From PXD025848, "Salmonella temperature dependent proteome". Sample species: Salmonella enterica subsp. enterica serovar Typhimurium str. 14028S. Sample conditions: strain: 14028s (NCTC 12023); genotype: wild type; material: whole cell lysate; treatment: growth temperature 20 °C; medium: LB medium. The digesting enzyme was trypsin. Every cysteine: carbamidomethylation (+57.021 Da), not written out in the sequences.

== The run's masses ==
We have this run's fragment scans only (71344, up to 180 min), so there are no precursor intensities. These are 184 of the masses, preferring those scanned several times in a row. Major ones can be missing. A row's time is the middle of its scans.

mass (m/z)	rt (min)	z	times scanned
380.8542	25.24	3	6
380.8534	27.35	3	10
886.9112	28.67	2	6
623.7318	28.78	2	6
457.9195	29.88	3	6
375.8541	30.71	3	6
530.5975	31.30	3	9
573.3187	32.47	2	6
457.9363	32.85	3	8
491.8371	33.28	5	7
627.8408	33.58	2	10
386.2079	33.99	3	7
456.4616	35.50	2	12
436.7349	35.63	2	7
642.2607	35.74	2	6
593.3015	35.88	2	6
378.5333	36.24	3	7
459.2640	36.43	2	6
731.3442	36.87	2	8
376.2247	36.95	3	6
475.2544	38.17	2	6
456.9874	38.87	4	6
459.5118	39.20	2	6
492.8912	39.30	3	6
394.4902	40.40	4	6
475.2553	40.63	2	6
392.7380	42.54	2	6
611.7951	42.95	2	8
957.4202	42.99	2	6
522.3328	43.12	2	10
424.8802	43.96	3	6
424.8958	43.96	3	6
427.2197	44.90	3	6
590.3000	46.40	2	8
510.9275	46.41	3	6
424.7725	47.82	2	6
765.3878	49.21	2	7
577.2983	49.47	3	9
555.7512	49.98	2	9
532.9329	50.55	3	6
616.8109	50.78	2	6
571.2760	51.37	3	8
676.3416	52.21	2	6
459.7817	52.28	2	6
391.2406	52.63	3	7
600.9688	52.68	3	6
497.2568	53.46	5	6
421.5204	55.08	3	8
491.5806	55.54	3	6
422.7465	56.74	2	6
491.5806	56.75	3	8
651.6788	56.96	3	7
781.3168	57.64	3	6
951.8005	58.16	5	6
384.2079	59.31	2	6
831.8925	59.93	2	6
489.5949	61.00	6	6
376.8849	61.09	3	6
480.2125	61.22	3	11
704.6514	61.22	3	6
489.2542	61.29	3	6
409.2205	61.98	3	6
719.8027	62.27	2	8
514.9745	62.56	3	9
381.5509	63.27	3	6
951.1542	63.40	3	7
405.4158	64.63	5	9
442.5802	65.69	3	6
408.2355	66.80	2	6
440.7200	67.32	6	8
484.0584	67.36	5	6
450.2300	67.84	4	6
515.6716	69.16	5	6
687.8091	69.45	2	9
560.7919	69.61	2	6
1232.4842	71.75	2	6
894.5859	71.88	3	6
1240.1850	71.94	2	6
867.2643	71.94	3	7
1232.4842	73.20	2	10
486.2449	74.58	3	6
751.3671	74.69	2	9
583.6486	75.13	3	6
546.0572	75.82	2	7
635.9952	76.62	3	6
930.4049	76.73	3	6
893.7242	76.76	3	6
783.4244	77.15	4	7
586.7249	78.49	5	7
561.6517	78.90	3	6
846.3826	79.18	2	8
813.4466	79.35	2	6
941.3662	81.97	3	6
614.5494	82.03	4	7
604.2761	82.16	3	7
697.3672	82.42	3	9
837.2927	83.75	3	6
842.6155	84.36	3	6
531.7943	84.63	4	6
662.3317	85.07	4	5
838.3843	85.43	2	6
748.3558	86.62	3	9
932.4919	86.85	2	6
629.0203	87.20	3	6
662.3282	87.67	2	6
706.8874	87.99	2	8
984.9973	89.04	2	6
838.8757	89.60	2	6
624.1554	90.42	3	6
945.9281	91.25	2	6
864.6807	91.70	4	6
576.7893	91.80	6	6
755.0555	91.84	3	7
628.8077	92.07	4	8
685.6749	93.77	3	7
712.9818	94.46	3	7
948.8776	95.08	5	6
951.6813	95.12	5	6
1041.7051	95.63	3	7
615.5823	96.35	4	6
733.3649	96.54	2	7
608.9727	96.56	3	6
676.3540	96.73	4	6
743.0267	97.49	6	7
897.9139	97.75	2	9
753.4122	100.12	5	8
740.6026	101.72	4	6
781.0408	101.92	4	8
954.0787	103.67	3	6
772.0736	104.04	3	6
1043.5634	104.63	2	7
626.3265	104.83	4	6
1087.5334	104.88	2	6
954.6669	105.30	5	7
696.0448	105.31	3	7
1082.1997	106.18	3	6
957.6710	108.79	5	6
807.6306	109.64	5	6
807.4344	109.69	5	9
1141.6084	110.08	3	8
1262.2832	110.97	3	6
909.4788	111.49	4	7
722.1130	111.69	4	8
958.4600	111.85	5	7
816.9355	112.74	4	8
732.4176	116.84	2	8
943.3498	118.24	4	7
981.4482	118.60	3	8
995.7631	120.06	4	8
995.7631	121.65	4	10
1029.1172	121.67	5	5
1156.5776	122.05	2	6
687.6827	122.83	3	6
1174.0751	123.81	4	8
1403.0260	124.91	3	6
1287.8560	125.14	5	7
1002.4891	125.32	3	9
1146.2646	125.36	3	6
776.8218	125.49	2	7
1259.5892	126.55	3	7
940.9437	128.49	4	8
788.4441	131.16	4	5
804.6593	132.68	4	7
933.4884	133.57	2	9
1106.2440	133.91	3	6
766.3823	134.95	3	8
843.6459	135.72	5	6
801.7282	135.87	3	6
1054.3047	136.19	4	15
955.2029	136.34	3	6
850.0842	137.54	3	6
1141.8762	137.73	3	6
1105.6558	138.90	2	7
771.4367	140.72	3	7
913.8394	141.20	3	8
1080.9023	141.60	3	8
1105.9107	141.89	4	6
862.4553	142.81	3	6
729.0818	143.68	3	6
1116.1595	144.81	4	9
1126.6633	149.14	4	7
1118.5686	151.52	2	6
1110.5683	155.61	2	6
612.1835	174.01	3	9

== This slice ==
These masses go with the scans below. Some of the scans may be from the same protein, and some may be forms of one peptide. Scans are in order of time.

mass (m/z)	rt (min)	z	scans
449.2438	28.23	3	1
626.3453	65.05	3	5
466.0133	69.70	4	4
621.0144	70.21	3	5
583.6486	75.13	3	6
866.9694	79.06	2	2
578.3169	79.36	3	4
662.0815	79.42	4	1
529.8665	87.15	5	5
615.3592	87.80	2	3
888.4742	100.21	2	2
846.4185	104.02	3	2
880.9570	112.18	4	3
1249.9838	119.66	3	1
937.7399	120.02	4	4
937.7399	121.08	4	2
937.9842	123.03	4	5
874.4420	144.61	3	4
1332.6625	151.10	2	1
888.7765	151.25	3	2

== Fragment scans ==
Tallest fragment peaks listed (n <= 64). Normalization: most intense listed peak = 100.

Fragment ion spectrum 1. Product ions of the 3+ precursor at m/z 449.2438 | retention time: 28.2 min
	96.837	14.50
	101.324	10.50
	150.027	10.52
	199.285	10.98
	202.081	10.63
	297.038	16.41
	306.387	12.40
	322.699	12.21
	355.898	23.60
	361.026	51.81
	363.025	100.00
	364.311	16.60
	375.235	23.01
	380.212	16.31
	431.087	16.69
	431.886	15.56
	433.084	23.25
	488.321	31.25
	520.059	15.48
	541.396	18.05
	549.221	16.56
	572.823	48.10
Candidates:
  SNEERNKLVTR | 0.90
Matched peaks: 375.24 -> y_3+, 488.32 -> y_4+, 572.82 -> y_9++, 202.08 -> b_2+

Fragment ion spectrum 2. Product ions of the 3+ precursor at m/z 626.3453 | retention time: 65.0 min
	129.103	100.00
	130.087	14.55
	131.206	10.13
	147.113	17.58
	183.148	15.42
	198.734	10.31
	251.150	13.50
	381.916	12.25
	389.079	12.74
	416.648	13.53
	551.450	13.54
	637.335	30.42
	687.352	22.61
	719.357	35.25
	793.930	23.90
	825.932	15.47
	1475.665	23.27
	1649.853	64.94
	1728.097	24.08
Candidates:
  KVVLTGPSKDNTPM[Oxidation]FVK | 0.90
Matched peaks: 147.11 -> y_1+, 637.34 -> y_5+, 719.36 -> y_13++, 1649.85 -> y_15+, 129.10 -> y_1-H2O+, 130.09 -> y_1-NH3+, 687.35 -> y_13-CH4SO++

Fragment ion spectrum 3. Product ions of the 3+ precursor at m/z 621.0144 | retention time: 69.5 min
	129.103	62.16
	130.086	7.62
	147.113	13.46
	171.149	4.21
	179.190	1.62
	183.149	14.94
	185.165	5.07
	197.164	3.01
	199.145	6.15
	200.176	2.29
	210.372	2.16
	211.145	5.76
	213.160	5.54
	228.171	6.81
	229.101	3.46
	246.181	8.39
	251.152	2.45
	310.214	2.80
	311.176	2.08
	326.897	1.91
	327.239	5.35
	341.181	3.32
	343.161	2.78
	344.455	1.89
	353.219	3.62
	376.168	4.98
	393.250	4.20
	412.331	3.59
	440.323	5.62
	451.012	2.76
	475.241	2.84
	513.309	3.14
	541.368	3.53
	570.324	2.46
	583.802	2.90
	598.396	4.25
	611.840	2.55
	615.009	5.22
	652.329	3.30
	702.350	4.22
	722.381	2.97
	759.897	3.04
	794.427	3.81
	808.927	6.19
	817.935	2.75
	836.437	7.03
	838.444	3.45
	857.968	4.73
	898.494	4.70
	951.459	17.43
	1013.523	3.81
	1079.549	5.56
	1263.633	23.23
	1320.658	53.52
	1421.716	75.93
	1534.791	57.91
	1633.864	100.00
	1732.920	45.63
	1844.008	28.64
Candidates:
  KVVLTGPSKDNTPMFVK | 0.99
Matched peaks: 147.11 -> y_1+, 246.18 -> y_2+, 393.25 -> y_3+, 311.18 -> y_5++, 722.38 -> y_6+, 836.44 -> y_7+, 951.46 -> y_8+, 1079.55 -> y_9+, 583.80 -> y_10++, 1263.63 -> y_11+, 1320.66 -> y_12+, 1421.72 -> y_13+, 1534.79 -> y_14+, 1633.86 -> y_15+, 1732.92 -> y_16+, 228.17 -> b_2+, 327.24 -> b_3+, 440.32 -> b_4+, 541.37 -> b_5+, 598.40 -> b_6+, 513.31 -> b_10++, 570.32 -> b_11++, 857.97 -> b_16++, 129.10 -> y_1-H2O+, 130.09 -> y_1-NH3+, 652.33 -> y_12-NH3++, 702.35 -> y_13-H2O++, 808.93 -> y_15-NH3++, 211.15 -> b_2-NH3+, 310.21 -> b_3-NH3+, 611.84 -> b_12-H2O++, 200.18 -> a_2+, 412.33 -> a_4+, 615.01 -> precursor-H2O+++, 171.15 -> int VV-CO, 185.17 -> int VL-CO, 199.15 -> int VV, 213.16 -> int VL, 229.10 -> int PM, 343.16 -> int TGPS, 376.17 -> int PMF

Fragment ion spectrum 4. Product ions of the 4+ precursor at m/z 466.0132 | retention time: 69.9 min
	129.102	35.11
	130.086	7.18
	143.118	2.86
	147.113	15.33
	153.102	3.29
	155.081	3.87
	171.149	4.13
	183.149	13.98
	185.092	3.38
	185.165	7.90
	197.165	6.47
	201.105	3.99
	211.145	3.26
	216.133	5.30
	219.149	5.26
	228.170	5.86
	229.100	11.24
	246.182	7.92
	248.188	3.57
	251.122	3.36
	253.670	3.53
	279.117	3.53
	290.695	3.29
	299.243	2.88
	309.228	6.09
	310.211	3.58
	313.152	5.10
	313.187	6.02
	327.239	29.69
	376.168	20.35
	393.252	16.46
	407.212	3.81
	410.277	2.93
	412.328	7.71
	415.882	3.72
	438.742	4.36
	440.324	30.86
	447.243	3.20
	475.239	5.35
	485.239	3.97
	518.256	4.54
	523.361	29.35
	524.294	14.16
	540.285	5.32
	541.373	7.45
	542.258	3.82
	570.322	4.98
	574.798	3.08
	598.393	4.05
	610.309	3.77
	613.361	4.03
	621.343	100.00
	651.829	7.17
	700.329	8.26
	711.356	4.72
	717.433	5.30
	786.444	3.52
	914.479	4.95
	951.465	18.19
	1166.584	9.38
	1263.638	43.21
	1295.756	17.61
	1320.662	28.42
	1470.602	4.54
The same neutral mass as scan 3, at another charge and at about the same time. Recurring here: scan 3's b_6+, b_11++, y_1+, y_2+, y_3+, y_8+, y_11+ and y_12+.
Candidates:
  KVVLTGPSKDNTPMFVK | 0.99
Matched peaks: 147.11 -> y_1+, 246.18 -> y_2+, 393.25 -> y_3+, 524.29 -> y_4+, 621.34 -> y_5+, 951.47 -> y_8+, 540.29 -> y_9++, 1166.58 -> y_10+, 1263.64 -> y_11+, 1320.66 -> y_12+, 711.36 -> y_13++, 228.17 -> b_2+, 327.24 -> b_3+, 440.32 -> b_4+, 541.37 -> b_5+, 598.39 -> b_6+, 570.32 -> b_11++, 129.10 -> y_1-H2O+, 130.09 -> y_1-NH3+, 574.80 -> y_10-H2O++, 651.83 -> y_12-H2O++, 211.15 -> b_2-NH3+, 309.23 -> b_3-H2O+, 310.21 -> b_3-NH3+, 523.36 -> b_5-H2O+, 290.70 -> b_6-H2O++, 299.24 -> a_3+, 412.33 -> a_4+, 155.08 -> int GP, 185.09 -> int PS, 201.11 -> int PM-CO, 216.13 -> int SK, 229.10 -> int PM, 251.12 -> int MF-CO, 279.12 -> int MF, 313.15 -> int NTP, 313.19 -> int PSK, 376.17 -> int PMF, 475.24 -> int PMFV, 542.26 -> int PSKDN

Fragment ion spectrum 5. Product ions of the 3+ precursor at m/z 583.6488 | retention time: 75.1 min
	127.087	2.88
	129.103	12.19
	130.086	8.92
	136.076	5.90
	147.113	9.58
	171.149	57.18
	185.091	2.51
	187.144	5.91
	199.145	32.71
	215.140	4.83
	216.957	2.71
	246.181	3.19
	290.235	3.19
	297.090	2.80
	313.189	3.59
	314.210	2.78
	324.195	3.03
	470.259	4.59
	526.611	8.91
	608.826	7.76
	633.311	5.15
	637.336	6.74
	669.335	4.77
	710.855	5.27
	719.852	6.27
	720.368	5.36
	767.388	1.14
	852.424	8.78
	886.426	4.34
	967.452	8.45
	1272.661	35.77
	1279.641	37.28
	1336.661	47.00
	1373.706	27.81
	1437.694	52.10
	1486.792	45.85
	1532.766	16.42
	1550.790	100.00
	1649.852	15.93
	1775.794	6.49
Relative to scan 2, this peptide measures about 128.09 Da lighter. Shared peaks include that scan's y_1+, y_5+ and y_15+.
Candidates:
  VVLTGPSKDNTPM[Oxidation]FVK | 0.99
Matched peaks: 147.11 -> y_1+, 246.18 -> y_2+, 637.34 -> y_5+, 852.42 -> y_7+, 967.45 -> y_8+, 1279.64 -> y_11+, 1336.66 -> y_12+, 1437.69 -> y_13+, 1550.79 -> y_14+, 1649.85 -> y_15+, 199.15 -> b_2+, 129.10 -> y_1-H2O+, 130.09 -> y_1-NH3+, 720.37 -> y_6-H2O+, 1272.66 -> y_12-CH4SO+, 1373.71 -> y_13-CH4SO+, 1486.79 -> y_14-CH4SO+, 1532.77 -> y_14-H2O+, 767.39 -> y_14-NH3++, 171.15 -> a_2+, 185.09 -> int PS, 187.14 -> int LT-CO, 215.14 -> int LT, 313.19 -> int PSK

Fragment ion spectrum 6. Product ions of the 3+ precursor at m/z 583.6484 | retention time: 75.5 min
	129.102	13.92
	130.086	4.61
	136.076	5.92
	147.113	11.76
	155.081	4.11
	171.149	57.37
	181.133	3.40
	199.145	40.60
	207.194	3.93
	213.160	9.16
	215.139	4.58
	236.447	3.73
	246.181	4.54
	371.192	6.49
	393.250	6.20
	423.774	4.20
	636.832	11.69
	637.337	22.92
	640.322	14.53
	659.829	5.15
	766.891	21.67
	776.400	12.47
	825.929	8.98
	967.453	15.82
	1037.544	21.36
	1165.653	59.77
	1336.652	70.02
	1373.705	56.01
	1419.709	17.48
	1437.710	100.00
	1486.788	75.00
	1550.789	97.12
The same precursor as scan 5 and at about the same time. Shared peaks include that scan's b_2+, y_1+, y_2+, y_5+, y_8+, y_12+, y_13+ and y_14+.
Candidates:
  VVLTGPSKDNTPM[Oxidation]FVK | 0.99
Matched peaks: 147.11 -> y_1+, 246.18 -> y_2+, 393.25 -> y_3+, 637.34 -> y_5+, 967.45 -> y_8+, 640.32 -> y_11++, 1336.65 -> y_12+, 1437.71 -> y_13+, 1550.79 -> y_14+, 199.15 -> b_2+, 129.10 -> y_1-H2O+, 130.09 -> y_1-NH3+, 659.83 -> y_12-H2O++, 1373.71 -> y_13-CH4SO+, 1486.79 -> y_14-CH4SO+, 766.89 -> y_14-H2O++, 181.13 -> b_2-H2O+, 171.15 -> a_2+, 155.08 -> int GP, 213.16 -> int VL, 215.14 -> int LT

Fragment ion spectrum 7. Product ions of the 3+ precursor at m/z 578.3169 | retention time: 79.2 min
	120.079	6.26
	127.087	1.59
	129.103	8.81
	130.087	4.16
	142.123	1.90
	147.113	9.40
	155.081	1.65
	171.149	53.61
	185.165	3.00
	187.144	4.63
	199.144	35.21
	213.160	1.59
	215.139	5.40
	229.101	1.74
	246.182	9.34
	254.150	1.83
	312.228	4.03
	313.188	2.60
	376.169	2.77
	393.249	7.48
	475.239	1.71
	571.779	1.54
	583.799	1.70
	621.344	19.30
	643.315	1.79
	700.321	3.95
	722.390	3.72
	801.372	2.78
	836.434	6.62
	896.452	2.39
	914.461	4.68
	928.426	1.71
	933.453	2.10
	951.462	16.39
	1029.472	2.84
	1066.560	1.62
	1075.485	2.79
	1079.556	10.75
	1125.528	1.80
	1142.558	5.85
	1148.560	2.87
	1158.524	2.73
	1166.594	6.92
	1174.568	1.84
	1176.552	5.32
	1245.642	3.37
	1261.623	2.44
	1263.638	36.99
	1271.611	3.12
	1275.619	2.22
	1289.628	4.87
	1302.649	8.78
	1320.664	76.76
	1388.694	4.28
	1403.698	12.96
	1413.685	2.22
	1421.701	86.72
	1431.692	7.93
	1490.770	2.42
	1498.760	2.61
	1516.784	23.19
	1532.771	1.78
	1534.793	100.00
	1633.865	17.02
Against scan 6, this peptide measures about 15.99 Da lighter. Shared peaks include that scan's b_2+, y_1+, y_2+ and y_3+. Moved by the same mass: scan 6's y_5+ to 621.34, y_8+ to 951.46, y_12+ to 1320.66, y_13+ to 1421.70, y_14+ to 1534.79.
Candidates:
  VVLTGPSKDNTPMFVK | 0.99
Matched peaks: 147.11 -> y_1+, 246.18 -> y_2+, 393.25 -> y_3+, 621.34 -> y_5+, 722.39 -> y_6+, 836.43 -> y_7+, 951.46 -> y_8+, 1079.56 -> y_9+, 1166.59 -> y_10+, 583.80 -> y_10++, 1263.64 -> y_11+, 1320.66 -> y_12+, 1421.70 -> y_13+, 1534.79 -> y_14+, 1633.87 -> y_15+, 199.14 -> b_2+, 312.23 -> b_3+, 129.10 -> y_1-H2O+, 130.09 -> y_1-NH3+, 933.45 -> y_8-H2O+, 1245.64 -> y_11-H2O+, 1302.65 -> y_12-H2O+, 1403.70 -> y_13-H2O+, 1516.78 -> y_14-H2O+, 171.15 -> a_2+, 127.09 -> int GP-CO, 155.08 -> int GP, 185.17 -> int VL-CO, 187.14 -> int LT-CO, 213.16 -> int VL, 215.14 -> int LT, 229.10 -> int PM, 313.19 -> int PSK, 376.17 -> int PMF, 475.24 -> int PMFV, 120.08 -> F immonium

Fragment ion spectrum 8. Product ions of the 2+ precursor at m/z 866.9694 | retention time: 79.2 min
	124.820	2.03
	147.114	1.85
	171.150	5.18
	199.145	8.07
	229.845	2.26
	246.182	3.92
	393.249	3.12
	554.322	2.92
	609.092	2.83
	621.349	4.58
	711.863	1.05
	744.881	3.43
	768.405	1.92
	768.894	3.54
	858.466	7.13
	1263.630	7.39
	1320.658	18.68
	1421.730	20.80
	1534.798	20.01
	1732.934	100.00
Same neutral mass as scan 7, at another charge and at about the same time. Shared peaks include scan 7's y_1+, y_2+, y_3+, y_5+, y_11+, y_12+, y_13+ and y_14+.
Candidates:
  VVLTGPSKDNTPMFVK | 0.99
Matched peaks: 147.11 -> y_1+, 246.18 -> y_2+, 393.25 -> y_3+, 621.35 -> y_5+, 1263.63 -> y_11+, 1320.66 -> y_12+, 1421.73 -> y_13+, 1534.80 -> y_14+, 199.15 -> b_2+, 171.15 -> a_2+, 858.47 -> precursor-NH3++, 1732.93 -> precursor+

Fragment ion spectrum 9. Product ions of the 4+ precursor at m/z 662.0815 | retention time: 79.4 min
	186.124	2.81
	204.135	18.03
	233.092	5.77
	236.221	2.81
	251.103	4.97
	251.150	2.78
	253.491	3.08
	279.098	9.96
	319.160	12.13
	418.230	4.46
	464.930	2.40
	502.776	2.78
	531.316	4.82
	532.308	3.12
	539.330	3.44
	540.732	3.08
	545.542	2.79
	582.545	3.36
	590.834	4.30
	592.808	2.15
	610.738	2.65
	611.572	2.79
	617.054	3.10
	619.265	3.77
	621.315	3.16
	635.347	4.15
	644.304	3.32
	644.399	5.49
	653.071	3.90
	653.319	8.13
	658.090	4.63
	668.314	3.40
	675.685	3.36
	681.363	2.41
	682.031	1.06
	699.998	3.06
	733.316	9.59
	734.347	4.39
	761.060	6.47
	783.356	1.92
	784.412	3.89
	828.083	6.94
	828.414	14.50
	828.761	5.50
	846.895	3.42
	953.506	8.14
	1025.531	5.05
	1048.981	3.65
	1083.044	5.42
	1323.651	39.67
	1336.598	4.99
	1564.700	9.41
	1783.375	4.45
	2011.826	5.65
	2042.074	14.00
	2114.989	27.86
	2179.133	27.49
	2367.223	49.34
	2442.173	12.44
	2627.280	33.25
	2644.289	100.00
Candidates:
  YDSTHGRFDGTVEVKDGHLIVN[Deamidated]GK | 0.99
Matched peaks: 204.14 -> y_2+, 319.16 -> y_3+, 418.23 -> y_4+, 531.32 -> y_5+, 644.40 -> y_6+, 953.51 -> y_9+, 590.83 -> y_11++, 2042.07 -> y_19+, 681.36 -> y_19+++, 2179.13 -> y_20+, 2367.22 -> y_22+, 828.08 -> y_23+++, 621.32 -> y_23++++, 279.10 -> b_2+, 619.27 -> b_11++, 1336.60 -> b_12+, 733.32 -> b_13++, 1564.70 -> b_14+, 846.90 -> b_15++, 2114.99 -> b_19+, 2442.17 -> b_22+, 186.12 -> y_2-H2O+, 532.31 -> y_10-H2O++, 1048.98 -> b_19-H2O++, 251.10 -> a_2+, 251.15 -> int HL, 828.41 -> y_23+++ isotope

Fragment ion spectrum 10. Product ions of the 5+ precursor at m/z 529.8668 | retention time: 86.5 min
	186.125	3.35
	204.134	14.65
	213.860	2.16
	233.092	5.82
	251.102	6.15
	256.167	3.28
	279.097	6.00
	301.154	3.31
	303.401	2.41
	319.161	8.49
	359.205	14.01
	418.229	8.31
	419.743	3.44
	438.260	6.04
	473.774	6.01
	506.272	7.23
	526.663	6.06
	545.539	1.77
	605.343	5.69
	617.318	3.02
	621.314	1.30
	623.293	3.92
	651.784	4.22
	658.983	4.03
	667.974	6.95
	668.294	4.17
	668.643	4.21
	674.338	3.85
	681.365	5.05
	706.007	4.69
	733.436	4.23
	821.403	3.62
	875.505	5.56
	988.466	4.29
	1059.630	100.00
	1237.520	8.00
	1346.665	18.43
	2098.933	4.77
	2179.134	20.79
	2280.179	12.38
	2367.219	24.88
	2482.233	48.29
The same neutral mass as scan 9, in a different charge state, but 7 min later. Shared peaks include scan 9's b_2+, y_2+, y_3+, y_4+, y_19+++, y_20+ and y_22+.
Candidates:
  YDSTHGRFDGTVEVKDGHLIVN[Deamidated]GK | 0.90
Matched peaks: 204.13 -> y_2+, 319.16 -> y_3+, 418.23 -> y_4+, 419.74 -> y_8++, 681.37 -> y_19+++, 2179.13 -> y_20+, 2280.18 -> y_21+, 2367.22 -> y_22+, 2482.23 -> y_23+, 279.10 -> b_2+, 1237.52 -> b_11+, 667.97 -> b_18+++, 186.13 -> y_2-H2O+, 251.10 -> a_2+

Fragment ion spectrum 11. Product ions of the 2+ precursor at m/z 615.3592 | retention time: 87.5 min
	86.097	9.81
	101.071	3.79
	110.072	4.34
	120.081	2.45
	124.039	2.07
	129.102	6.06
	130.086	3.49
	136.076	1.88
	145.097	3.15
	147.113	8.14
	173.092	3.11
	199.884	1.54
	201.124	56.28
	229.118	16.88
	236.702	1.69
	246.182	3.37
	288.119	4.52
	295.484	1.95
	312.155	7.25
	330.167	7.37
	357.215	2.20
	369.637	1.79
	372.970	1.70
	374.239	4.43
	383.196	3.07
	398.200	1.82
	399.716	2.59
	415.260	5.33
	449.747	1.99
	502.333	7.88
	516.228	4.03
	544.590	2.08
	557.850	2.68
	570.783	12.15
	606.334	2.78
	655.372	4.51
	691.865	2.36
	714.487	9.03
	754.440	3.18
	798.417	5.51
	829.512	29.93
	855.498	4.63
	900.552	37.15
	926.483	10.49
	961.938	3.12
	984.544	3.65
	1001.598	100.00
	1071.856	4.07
Candidates:
  DITADVLKQVK | 0.99
Matched peaks: 147.11 -> y_1+, 246.18 -> y_2+, 374.24 -> y_3+, 502.33 -> y_4+, 714.49 -> y_6+, 829.51 -> y_7+, 415.26 -> y_7++, 900.55 -> y_8+, 1001.60 -> y_9+, 557.85 -> y_10++, 229.12 -> b_2+, 330.17 -> b_3+, 516.23 -> b_5+, 984.54 -> b_9+, 129.10 -> y_1-H2O+, 130.09 -> y_1-NH3+, 357.22 -> y_3-NH3+, 312.16 -> b_3-H2O+, 383.20 -> b_4-H2O+, 201.12 -> a_2+, 145.10 -> int TA-CO, 173.09 -> int TA, 288.12 -> int TAD, 86.10 -> L/I immonium, 101.07 -> Q immonium

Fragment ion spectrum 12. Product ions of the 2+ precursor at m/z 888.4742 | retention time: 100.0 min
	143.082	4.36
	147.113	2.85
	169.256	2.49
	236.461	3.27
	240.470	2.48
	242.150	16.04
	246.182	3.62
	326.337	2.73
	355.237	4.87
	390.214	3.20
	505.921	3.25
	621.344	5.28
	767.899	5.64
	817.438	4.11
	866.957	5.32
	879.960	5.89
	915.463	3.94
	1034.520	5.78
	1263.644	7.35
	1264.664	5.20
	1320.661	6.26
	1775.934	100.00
Compared with scan 7, this peptide measures about 43.00 Da heavier. Shared peaks include that scan's y_1+, y_2+, y_5+, y_11+ and y_12+. Moved by the same mass: scan 7's b_2+ to 242.15, b_3+ to 355.24.
Candidates:
  [Carbamyl]-VVLTGPSKDNTPMFVK | 0.85
Matched peaks: 147.11 -> y_1+, 246.18 -> y_2+, 621.34 -> y_5+, 1263.64 -> y_11+, 1320.66 -> y_12+, 767.90 -> y_14++, 817.44 -> y_15++, 143.08 -> b_1+, 242.15 -> b_2+, 355.24 -> b_3+, 879.96 -> precursor-NH3++, 1775.93 -> precursor+

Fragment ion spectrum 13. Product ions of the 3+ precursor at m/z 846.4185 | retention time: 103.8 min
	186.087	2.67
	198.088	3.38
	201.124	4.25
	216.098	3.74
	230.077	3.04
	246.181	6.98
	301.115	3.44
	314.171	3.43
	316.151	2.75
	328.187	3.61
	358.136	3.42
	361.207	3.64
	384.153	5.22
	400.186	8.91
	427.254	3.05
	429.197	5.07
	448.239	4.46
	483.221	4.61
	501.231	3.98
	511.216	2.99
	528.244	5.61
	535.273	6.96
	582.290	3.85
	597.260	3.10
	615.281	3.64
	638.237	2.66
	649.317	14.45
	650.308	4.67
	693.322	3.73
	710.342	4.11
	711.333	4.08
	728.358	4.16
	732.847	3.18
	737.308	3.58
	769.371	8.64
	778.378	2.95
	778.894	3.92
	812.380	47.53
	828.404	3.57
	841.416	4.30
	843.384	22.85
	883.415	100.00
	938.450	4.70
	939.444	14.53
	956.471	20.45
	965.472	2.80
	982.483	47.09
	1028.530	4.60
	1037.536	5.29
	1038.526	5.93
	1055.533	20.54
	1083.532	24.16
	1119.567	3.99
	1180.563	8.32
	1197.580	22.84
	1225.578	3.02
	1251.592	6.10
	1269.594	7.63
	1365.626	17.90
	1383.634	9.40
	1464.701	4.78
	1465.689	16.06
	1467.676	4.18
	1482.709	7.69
Candidates:
  VANDQSIDLVVDANTVAYNSSDVK | 0.99
Matched peaks: 246.18 -> y_2+, 361.21 -> y_3+, 448.24 -> y_4+, 535.27 -> y_5+, 649.32 -> y_6+, 812.38 -> y_7+, 883.42 -> y_8+, 982.48 -> y_9+, 1083.53 -> y_10+, 1197.58 -> y_11+, 1383.63 -> y_13+, 1482.71 -> y_14+, 400.19 -> b_4+, 528.24 -> b_5+, 615.28 -> b_6+, 728.36 -> b_7+, 843.38 -> b_8+, 956.47 -> b_9+, 1055.53 -> b_10+, 316.15 -> y_6-H2O++, 965.47 -> y_9-NH3+, 1180.56 -> y_11-NH3+, 1251.59 -> y_12-NH3+, 1365.63 -> y_13-H2O+, 1464.70 -> y_14-H2O+, 1465.69 -> y_14-NH3+, 732.85 -> y_14-H2O++, 511.22 -> b_5-NH3+, 597.26 -> b_6-H2O+, 710.34 -> b_7-H2O+, 711.33 -> b_7-NH3+, 938.45 -> b_9-H2O+, 939.44 -> b_9-NH3+, 1037.54 -> b_10-H2O+, 1038.53 -> b_10-NH3+, 186.09 -> int AN, 198.09 -> int QS-H2O, 201.12 -> int SI, 216.10 -> int QS, 230.08 -> int ND, 301.12 -> int AND, 314.17 -> int VVD, 328.19 -> int DLV, 358.14 -> int NDQ, 427.25 -> int DLVV

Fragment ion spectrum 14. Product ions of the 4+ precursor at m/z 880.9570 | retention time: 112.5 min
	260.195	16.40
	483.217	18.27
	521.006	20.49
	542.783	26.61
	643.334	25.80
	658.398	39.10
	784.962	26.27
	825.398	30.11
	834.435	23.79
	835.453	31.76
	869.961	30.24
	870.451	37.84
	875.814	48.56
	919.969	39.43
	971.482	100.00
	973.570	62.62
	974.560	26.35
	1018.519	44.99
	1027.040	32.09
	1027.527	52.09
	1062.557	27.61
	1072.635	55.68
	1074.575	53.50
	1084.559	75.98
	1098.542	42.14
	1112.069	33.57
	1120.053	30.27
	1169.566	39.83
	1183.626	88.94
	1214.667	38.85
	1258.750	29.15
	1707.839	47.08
Candidates:
  KVANDQSIDLVVDANTVAYNSSDVKDITADVLK | 0.90
Matched peaks: 260.20 -> y_2+, 834.44 -> y_15++, 869.96 -> y_16++, 1027.04 -> y_19++, 1062.56 -> y_20++, 1120.05 -> y_21++, 1098.54 -> y_31+++, 971.48 -> b_9+, 1084.56 -> b_10+, 542.78 -> b_10++, 1183.63 -> b_11+, 1018.52 -> y_19-NH3++

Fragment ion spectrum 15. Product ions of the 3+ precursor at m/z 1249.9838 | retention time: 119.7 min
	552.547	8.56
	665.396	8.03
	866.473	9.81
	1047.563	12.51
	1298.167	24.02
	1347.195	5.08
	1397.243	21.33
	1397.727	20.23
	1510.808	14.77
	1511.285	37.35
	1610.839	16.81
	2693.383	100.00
Candidates:
  VANDQSIDLVVDANTVAYNSSDVKDITADVLKQVK | 0.60
Matched peaks: 2693.38 -> y_25+, 1347.20 -> y_25++, 1610.84 -> y_30++

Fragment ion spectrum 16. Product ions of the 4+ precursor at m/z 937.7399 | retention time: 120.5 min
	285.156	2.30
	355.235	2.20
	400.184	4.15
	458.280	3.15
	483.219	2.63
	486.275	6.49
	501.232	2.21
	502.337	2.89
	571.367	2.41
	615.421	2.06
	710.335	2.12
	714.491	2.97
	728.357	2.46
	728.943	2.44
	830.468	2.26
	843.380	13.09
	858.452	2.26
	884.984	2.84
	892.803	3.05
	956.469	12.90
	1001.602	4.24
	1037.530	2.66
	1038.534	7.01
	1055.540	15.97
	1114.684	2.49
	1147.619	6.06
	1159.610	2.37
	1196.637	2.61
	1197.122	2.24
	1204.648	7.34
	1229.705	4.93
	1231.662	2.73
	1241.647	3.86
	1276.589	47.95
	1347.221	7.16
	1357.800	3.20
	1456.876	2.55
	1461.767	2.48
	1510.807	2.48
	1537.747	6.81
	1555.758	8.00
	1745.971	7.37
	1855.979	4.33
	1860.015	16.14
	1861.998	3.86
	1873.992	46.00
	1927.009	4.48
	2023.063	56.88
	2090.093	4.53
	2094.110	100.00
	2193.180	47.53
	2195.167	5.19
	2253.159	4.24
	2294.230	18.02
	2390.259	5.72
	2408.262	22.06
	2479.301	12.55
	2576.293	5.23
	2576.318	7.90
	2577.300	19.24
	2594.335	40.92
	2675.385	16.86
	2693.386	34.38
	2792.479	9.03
Relative to scan 13, the neutral mass is about 1210.70 Da heavier. Shared peaks include that scan's b_4+, b_7+, b_8+, b_9+ and b_10+. Shifted by that mass: scan 13's y_2+ to 1456.88 (y_13+ here), y_5+ to 1745.97 (y_16+ here), y_6+ to 1860.02 (y_17+ here), y_7+ to 2023.06 (y_18+ here), y_8+ to 2094.11 (y_19+ here).
Candidates:
  VANDQSIDLVVDANTVAYNSSDVKDITADVLKQVK | 0.99
Matched peaks: 502.34 -> y_4+, 615.42 -> y_5+, 714.49 -> y_6+, 1001.60 -> y_9+, 1114.68 -> y_10+, 1229.71 -> y_11+, 1357.80 -> y_12+, 1456.88 -> y_13+, 728.94 -> y_13++, 1745.97 -> y_16+, 1860.02 -> y_17+, 2023.06 -> y_18+, 2094.11 -> y_19+, 2193.18 -> y_20+, 2294.23 -> y_21+, 1147.62 -> y_21++, 2408.26 -> y_22+, 1204.65 -> y_22++, 2479.30 -> y_23+, 2594.34 -> y_24+, 2693.39 -> y_25+, 1347.22 -> y_25++, 2792.48 -> y_26+, 1510.81 -> y_28++, 285.16 -> b_3+, 400.18 -> b_4+, 728.36 -> b_7+, 843.38 -> b_8+, 956.47 -> b_9+, 1055.54 -> b_10+, 1555.76 -> b_15+, 2390.26 -> y_22-H2O+, 2576.32 -> y_24-H2O+, 2577.30 -> y_24-NH3+, 2675.39 -> y_25-H2O+, 1037.53 -> b_10-H2O+, 1537.75 -> b_15-H2O+

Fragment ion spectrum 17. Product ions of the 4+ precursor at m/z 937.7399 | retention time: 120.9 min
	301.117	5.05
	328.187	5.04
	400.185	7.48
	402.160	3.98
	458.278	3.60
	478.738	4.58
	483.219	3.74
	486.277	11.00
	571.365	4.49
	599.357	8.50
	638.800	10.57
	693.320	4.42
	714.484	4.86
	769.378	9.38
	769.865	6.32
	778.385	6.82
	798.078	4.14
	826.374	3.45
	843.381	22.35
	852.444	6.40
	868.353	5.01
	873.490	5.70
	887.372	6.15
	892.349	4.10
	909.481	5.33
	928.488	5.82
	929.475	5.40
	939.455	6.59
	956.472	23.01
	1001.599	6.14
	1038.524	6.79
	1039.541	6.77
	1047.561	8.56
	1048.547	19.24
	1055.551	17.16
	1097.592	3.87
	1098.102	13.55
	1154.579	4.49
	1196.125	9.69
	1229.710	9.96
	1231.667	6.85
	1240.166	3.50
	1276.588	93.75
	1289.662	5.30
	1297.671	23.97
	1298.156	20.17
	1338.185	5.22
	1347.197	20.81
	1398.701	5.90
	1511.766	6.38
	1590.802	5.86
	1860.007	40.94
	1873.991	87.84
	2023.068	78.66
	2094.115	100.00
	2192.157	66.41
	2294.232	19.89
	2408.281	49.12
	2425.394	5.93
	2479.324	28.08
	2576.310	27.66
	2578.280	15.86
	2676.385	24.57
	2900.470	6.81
The same precursor as scan 16 and at about the same time. Recurring here: that scan's y_11+, y_17+, y_18+, y_19+, y_21+, y_22+, y_23+ and y_25++.
Candidates:
  VANDQSIDLVVDANTVAYNSSDVKDITADVLKQVK | 0.90
Matched peaks: 714.48 -> y_6+, 1001.60 -> y_9+, 1229.71 -> y_11+, 873.49 -> y_16++, 1860.01 -> y_17+, 2023.07 -> y_18+, 2094.12 -> y_19+, 1047.56 -> y_19++, 2294.23 -> y_21+, 2408.28 -> y_22+, 2479.32 -> y_23+, 1240.17 -> y_23++, 1297.67 -> y_24++, 1347.20 -> y_25++, 400.19 -> b_4+, 843.38 -> b_8+, 956.47 -> b_9+, 1055.55 -> b_10+, 1196.13 -> y_22-NH3++, 1231.67 -> y_23-NH3++, 2576.31 -> y_24-H2O+, 2676.39 -> y_25-NH3+, 1338.19 -> y_25-H2O++, 826.37 -> b_8-NH3+, 939.46 -> b_9-NH3+, 1038.52 -> b_10-NH3+, 301.12 -> int AND, 328.19 -> int DLV, 402.16 -> int DANT

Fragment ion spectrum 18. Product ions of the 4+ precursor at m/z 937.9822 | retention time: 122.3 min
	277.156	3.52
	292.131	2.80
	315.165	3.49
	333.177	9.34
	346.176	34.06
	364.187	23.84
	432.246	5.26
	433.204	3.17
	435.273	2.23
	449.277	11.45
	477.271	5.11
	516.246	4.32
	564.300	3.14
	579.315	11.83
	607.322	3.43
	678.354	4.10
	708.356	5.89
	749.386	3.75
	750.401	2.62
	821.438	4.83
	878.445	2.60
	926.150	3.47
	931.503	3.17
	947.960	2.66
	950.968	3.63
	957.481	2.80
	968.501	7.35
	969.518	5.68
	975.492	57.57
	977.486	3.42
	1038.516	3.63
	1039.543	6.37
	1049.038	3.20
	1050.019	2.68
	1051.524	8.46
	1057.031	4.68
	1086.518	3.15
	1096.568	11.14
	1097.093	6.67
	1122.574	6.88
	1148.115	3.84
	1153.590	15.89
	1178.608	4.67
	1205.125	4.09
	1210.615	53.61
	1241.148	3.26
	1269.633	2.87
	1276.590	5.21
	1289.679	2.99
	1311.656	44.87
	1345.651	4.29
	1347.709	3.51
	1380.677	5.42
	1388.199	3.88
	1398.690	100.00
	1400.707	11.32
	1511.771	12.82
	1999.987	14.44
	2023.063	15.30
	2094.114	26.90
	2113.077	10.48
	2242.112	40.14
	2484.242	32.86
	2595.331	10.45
Against scan 16, the neutral mass is about 0.97 Da heavier. Shared peaks include scan 16's y_18+ and y_19+. Moved by the same mass, divided by the ion's charge: scan 16's y_22++ to 1205.13, y_24+ to 2595.33, y_25++ to 1347.71.
Candidates:
  VANDQSIDLVVDAN[Deamidated]TVAYNSSDVKDITADVLKQVK | 0.50
Matched peaks: 2023.06 -> y_18+, 2094.11 -> y_19+, 1097.09 -> y_20++, 1205.13 -> y_22++, 2595.33 -> y_24+, 1347.71 -> y_25++, 969.52 -> y_27+++, 1269.63 -> b_12+, 1388.20 -> y_26-H2O++, 1038.52 -> b_10-NH3+

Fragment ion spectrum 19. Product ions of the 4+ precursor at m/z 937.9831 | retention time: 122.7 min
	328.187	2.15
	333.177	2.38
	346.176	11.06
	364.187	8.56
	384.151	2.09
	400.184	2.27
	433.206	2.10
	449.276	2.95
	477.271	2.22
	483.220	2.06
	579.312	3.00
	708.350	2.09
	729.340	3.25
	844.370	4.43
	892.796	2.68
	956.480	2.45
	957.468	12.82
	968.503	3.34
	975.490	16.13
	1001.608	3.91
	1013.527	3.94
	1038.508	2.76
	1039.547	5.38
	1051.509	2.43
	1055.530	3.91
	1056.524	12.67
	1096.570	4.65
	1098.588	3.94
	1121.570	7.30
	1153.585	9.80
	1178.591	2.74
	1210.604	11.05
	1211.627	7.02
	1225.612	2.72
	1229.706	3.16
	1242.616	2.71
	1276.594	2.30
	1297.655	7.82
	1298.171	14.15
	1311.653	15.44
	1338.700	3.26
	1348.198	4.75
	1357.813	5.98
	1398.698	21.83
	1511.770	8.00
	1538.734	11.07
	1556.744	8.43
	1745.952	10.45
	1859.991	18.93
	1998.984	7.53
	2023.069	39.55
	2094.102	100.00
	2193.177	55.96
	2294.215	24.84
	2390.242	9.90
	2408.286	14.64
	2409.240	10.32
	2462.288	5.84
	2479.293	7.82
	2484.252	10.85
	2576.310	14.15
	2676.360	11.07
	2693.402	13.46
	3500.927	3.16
Against scan 16, this peptide measures about 0.97 Da heavier. Shared peaks include scan 16's y_17+, y_18+, y_19+, y_20+, y_21+, y_22+, y_23+ and y_25+. Moved by the same mass: scan 16's b_7+ to 729.34, b_8+ to 844.37, b_10+ to 1056.52, b_15+ to 1556.74.
Candidates:
  VANDQ[Deamidated]SIDLVVDANTVAYNSSDVKDITADVLKQVK | 0.70
  VAN[Deamidated]DQSIDLVVDANTVAYNSSDVKDITADVLKQVK | 0.25
Matched peaks for the first candidate: 1001.61 -> y_9+, 1229.71 -> y_11+, 1357.81 -> y_12+, 1745.95 -> y_16+, 1859.99 -> y_17+, 2023.07 -> y_18+, 2094.10 -> y_19+, 2193.18 -> y_20+, 2294.22 -> y_21+, 2408.29 -> y_22+, 2479.29 -> y_23+, 1297.66 -> y_24++, 2693.40 -> y_25+, 400.18 -> b_4+, 729.34 -> b_7+, 844.37 -> b_8+, 957.47 -> b_9+, 1056.52 -> b_10+, 1556.74 -> b_15+, 2390.24 -> y_22-H2O+, 2462.29 -> y_23-NH3+, 2576.31 -> y_24-H2O+, 2676.36 -> y_25-NH3+, 1338.70 -> y_25-NH3++, 1038.51 -> b_10-H2O+, 1538.73 -> b_15-H2O+, 328.19 -> int DLV

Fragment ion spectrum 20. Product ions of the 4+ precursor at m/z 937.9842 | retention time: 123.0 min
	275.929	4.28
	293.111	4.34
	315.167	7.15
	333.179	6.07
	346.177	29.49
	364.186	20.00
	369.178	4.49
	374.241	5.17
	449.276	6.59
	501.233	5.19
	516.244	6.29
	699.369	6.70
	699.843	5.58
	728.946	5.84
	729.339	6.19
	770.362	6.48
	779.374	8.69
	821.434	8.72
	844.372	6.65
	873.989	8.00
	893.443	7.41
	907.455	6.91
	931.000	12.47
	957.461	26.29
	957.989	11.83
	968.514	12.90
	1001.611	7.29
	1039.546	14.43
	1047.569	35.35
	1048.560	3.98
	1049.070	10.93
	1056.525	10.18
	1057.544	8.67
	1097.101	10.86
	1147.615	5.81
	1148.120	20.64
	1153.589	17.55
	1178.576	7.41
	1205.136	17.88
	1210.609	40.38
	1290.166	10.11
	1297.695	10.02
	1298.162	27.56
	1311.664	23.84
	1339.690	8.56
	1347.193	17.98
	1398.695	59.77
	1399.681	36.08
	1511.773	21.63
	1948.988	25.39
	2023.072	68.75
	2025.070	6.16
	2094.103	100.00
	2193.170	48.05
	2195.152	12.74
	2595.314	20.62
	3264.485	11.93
Against scan 16, the neutral mass is about 0.98 Da heavier. Shared peaks include scan 16's y_9+, y_13++, y_18+, y_19+, y_20+, y_21++ and y_25++. Shifted by that mass: scan 16's b_7+ to 729.34, b_8+ to 844.37, b_9+ to 957.46, b_10+ to 1056.53.
Candidates:
  VAN[Deamidated]DQSIDLVVDANTVAYNSSDVKDITADVLKQVK | 0.70
  VANDQ[Deamidated]SIDLVVDANTVAYNSSDVKDITADVLKQVK | 0.15
Matched peaks for the first candidate: 374.24 -> y_3+, 1001.61 -> y_9+, 728.95 -> y_13++, 2023.07 -> y_18+, 2094.10 -> y_19+, 1047.57 -> y_19++, 2193.17 -> y_20+, 1097.10 -> y_20++, 1147.62 -> y_21++, 1297.70 -> y_24++, 1347.19 -> y_25++, 729.34 -> b_7+, 844.37 -> b_8+, 957.46 -> b_9+, 1056.53 -> b_10+, 315.17 -> int NTV

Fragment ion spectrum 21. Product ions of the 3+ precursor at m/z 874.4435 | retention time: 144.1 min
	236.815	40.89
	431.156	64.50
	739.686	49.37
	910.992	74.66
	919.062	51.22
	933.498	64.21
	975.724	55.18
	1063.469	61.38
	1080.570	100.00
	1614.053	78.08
Candidates:
  WDEVGVDVVAEATGIFLTDETARK | 0.60
Matched peaks: 933.50 -> y_8+, 1080.57 -> y_9+, 910.99 -> y_17++, 431.16 -> b_3+

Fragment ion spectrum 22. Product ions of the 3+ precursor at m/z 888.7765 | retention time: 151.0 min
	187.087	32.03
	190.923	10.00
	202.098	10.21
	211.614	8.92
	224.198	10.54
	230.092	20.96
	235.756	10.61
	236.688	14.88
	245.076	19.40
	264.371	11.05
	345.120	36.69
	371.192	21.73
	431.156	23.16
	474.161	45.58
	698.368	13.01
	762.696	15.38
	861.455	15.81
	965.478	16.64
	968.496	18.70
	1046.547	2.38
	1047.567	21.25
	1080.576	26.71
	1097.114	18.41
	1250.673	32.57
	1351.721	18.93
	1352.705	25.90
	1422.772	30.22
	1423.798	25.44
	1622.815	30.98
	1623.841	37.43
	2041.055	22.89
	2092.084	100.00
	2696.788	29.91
Candidates:
  [Carbamyl]-WDEVGVDVVAEATGIFLTDETARK | 0.40
Matched peaks: 1080.58 -> y_9+, 1250.67 -> y_11+, 1351.72 -> y_12+, 1422.77 -> y_13+, 1622.82 -> y_15+, 861.46 -> y_16++, 968.50 -> y_18++, 2092.08 -> y_20+, 1046.55 -> y_20++, 230.09 -> b_1+, 345.12 -> b_2+, 474.16 -> b_3+, 202.10 -> a_1+, 245.08 -> int DE, 371.19 -> int VGVD

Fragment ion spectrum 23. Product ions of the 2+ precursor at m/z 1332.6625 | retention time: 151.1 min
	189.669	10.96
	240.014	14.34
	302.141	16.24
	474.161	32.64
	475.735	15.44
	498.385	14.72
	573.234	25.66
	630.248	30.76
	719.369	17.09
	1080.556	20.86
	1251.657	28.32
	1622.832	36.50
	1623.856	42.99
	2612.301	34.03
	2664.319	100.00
Candidates:
  [Carbamyl]-WDEVGVDVVAEATGIFLTDETARK | 0.40
Matched peaks: 719.37 -> y_6+, 1080.56 -> y_9+, 1622.83 -> y_15+, 474.16 -> b_3+, 573.23 -> b_4+, 630.25 -> b_5+, 2664.32 -> precursor+

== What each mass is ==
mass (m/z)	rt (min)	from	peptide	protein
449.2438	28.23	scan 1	SNEERNKLVTR	skp
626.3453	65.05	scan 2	KVVLTGPSKDNTPM[Oxidation]FVK	gapA
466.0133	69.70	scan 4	KVVLTGPSKDNTPMFVK	gapA
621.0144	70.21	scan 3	KVVLTGPSKDNTPMFVK	gapA
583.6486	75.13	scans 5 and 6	VVLTGPSKDNTPM[Oxidation]FVK	gapA
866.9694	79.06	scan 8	VVLTGPSKDNTPMFVK	gapA
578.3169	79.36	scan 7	VVLTGPSKDNTPMFVK	gapA
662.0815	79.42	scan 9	YDSTHGRFDGTVEVKDGHLIVN[Deamidated]GK	gapA
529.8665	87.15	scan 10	YDSTHGRFDGTVEVKDGHLIVN[Deamidated]GK	gapA
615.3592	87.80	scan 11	DITADVLKQVK	skp
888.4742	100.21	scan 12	[Carbamyl]-VVLTGPSKDNTPMFVK	gapA
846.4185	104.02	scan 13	VANDQSIDLVVDANTVAYNSSDVK	skp
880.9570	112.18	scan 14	KVANDQSIDLVVDANTVAYNSSDVKDITADVLK	skp
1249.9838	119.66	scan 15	VANDQSIDLVVDANTVAYNSSDVKDITADVLKQVK (uncertain)	skp, if the peptide is right
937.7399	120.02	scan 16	VANDQSIDLVVDANTVAYNSSDVKDITADVLKQVK	skp
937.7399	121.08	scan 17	VANDQSIDLVVDANTVAYNSSDVKDITADVLKQVK	skp
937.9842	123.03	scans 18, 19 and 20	VANDQ[Deamidated]SIDLVVDANTVAYNSSDVKDITADVLKQVK (site uncertain)	skp
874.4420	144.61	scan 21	WDEVGVDVVAEATGIFLTDETARK (uncertain)	gapA, if the peptide is right
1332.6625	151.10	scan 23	[Carbamyl]-WDEVGVDVVAEATGIFLTDETARK (only a guess)	gapA, if the peptide is right
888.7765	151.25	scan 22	[Carbamyl]-WDEVGVDVVAEATGIFLTDETARK (only a guess)	gapA, if the peptide is right

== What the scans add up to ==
- Scans 1, 11, 13, 14, 16, 17 and 19: 5 peptides of Chaperone protein Skp (skp, P0A1Z2). These scans cover residues 109-119 and 126-161 of its 161 residues. Scans 15, 18 and 20 may belong here too.
- Scans 2, 3, 4, 5, 6, 7, 8, 9, 10 and 12: 3 peptides of Glyceraldehyde-3-phosphate dehydrogenase (gapA, P0A1P0). These scans cover residues 47-70 and 116-132 of its 331 residues. Scans 21, 22 and 23 may belong here too.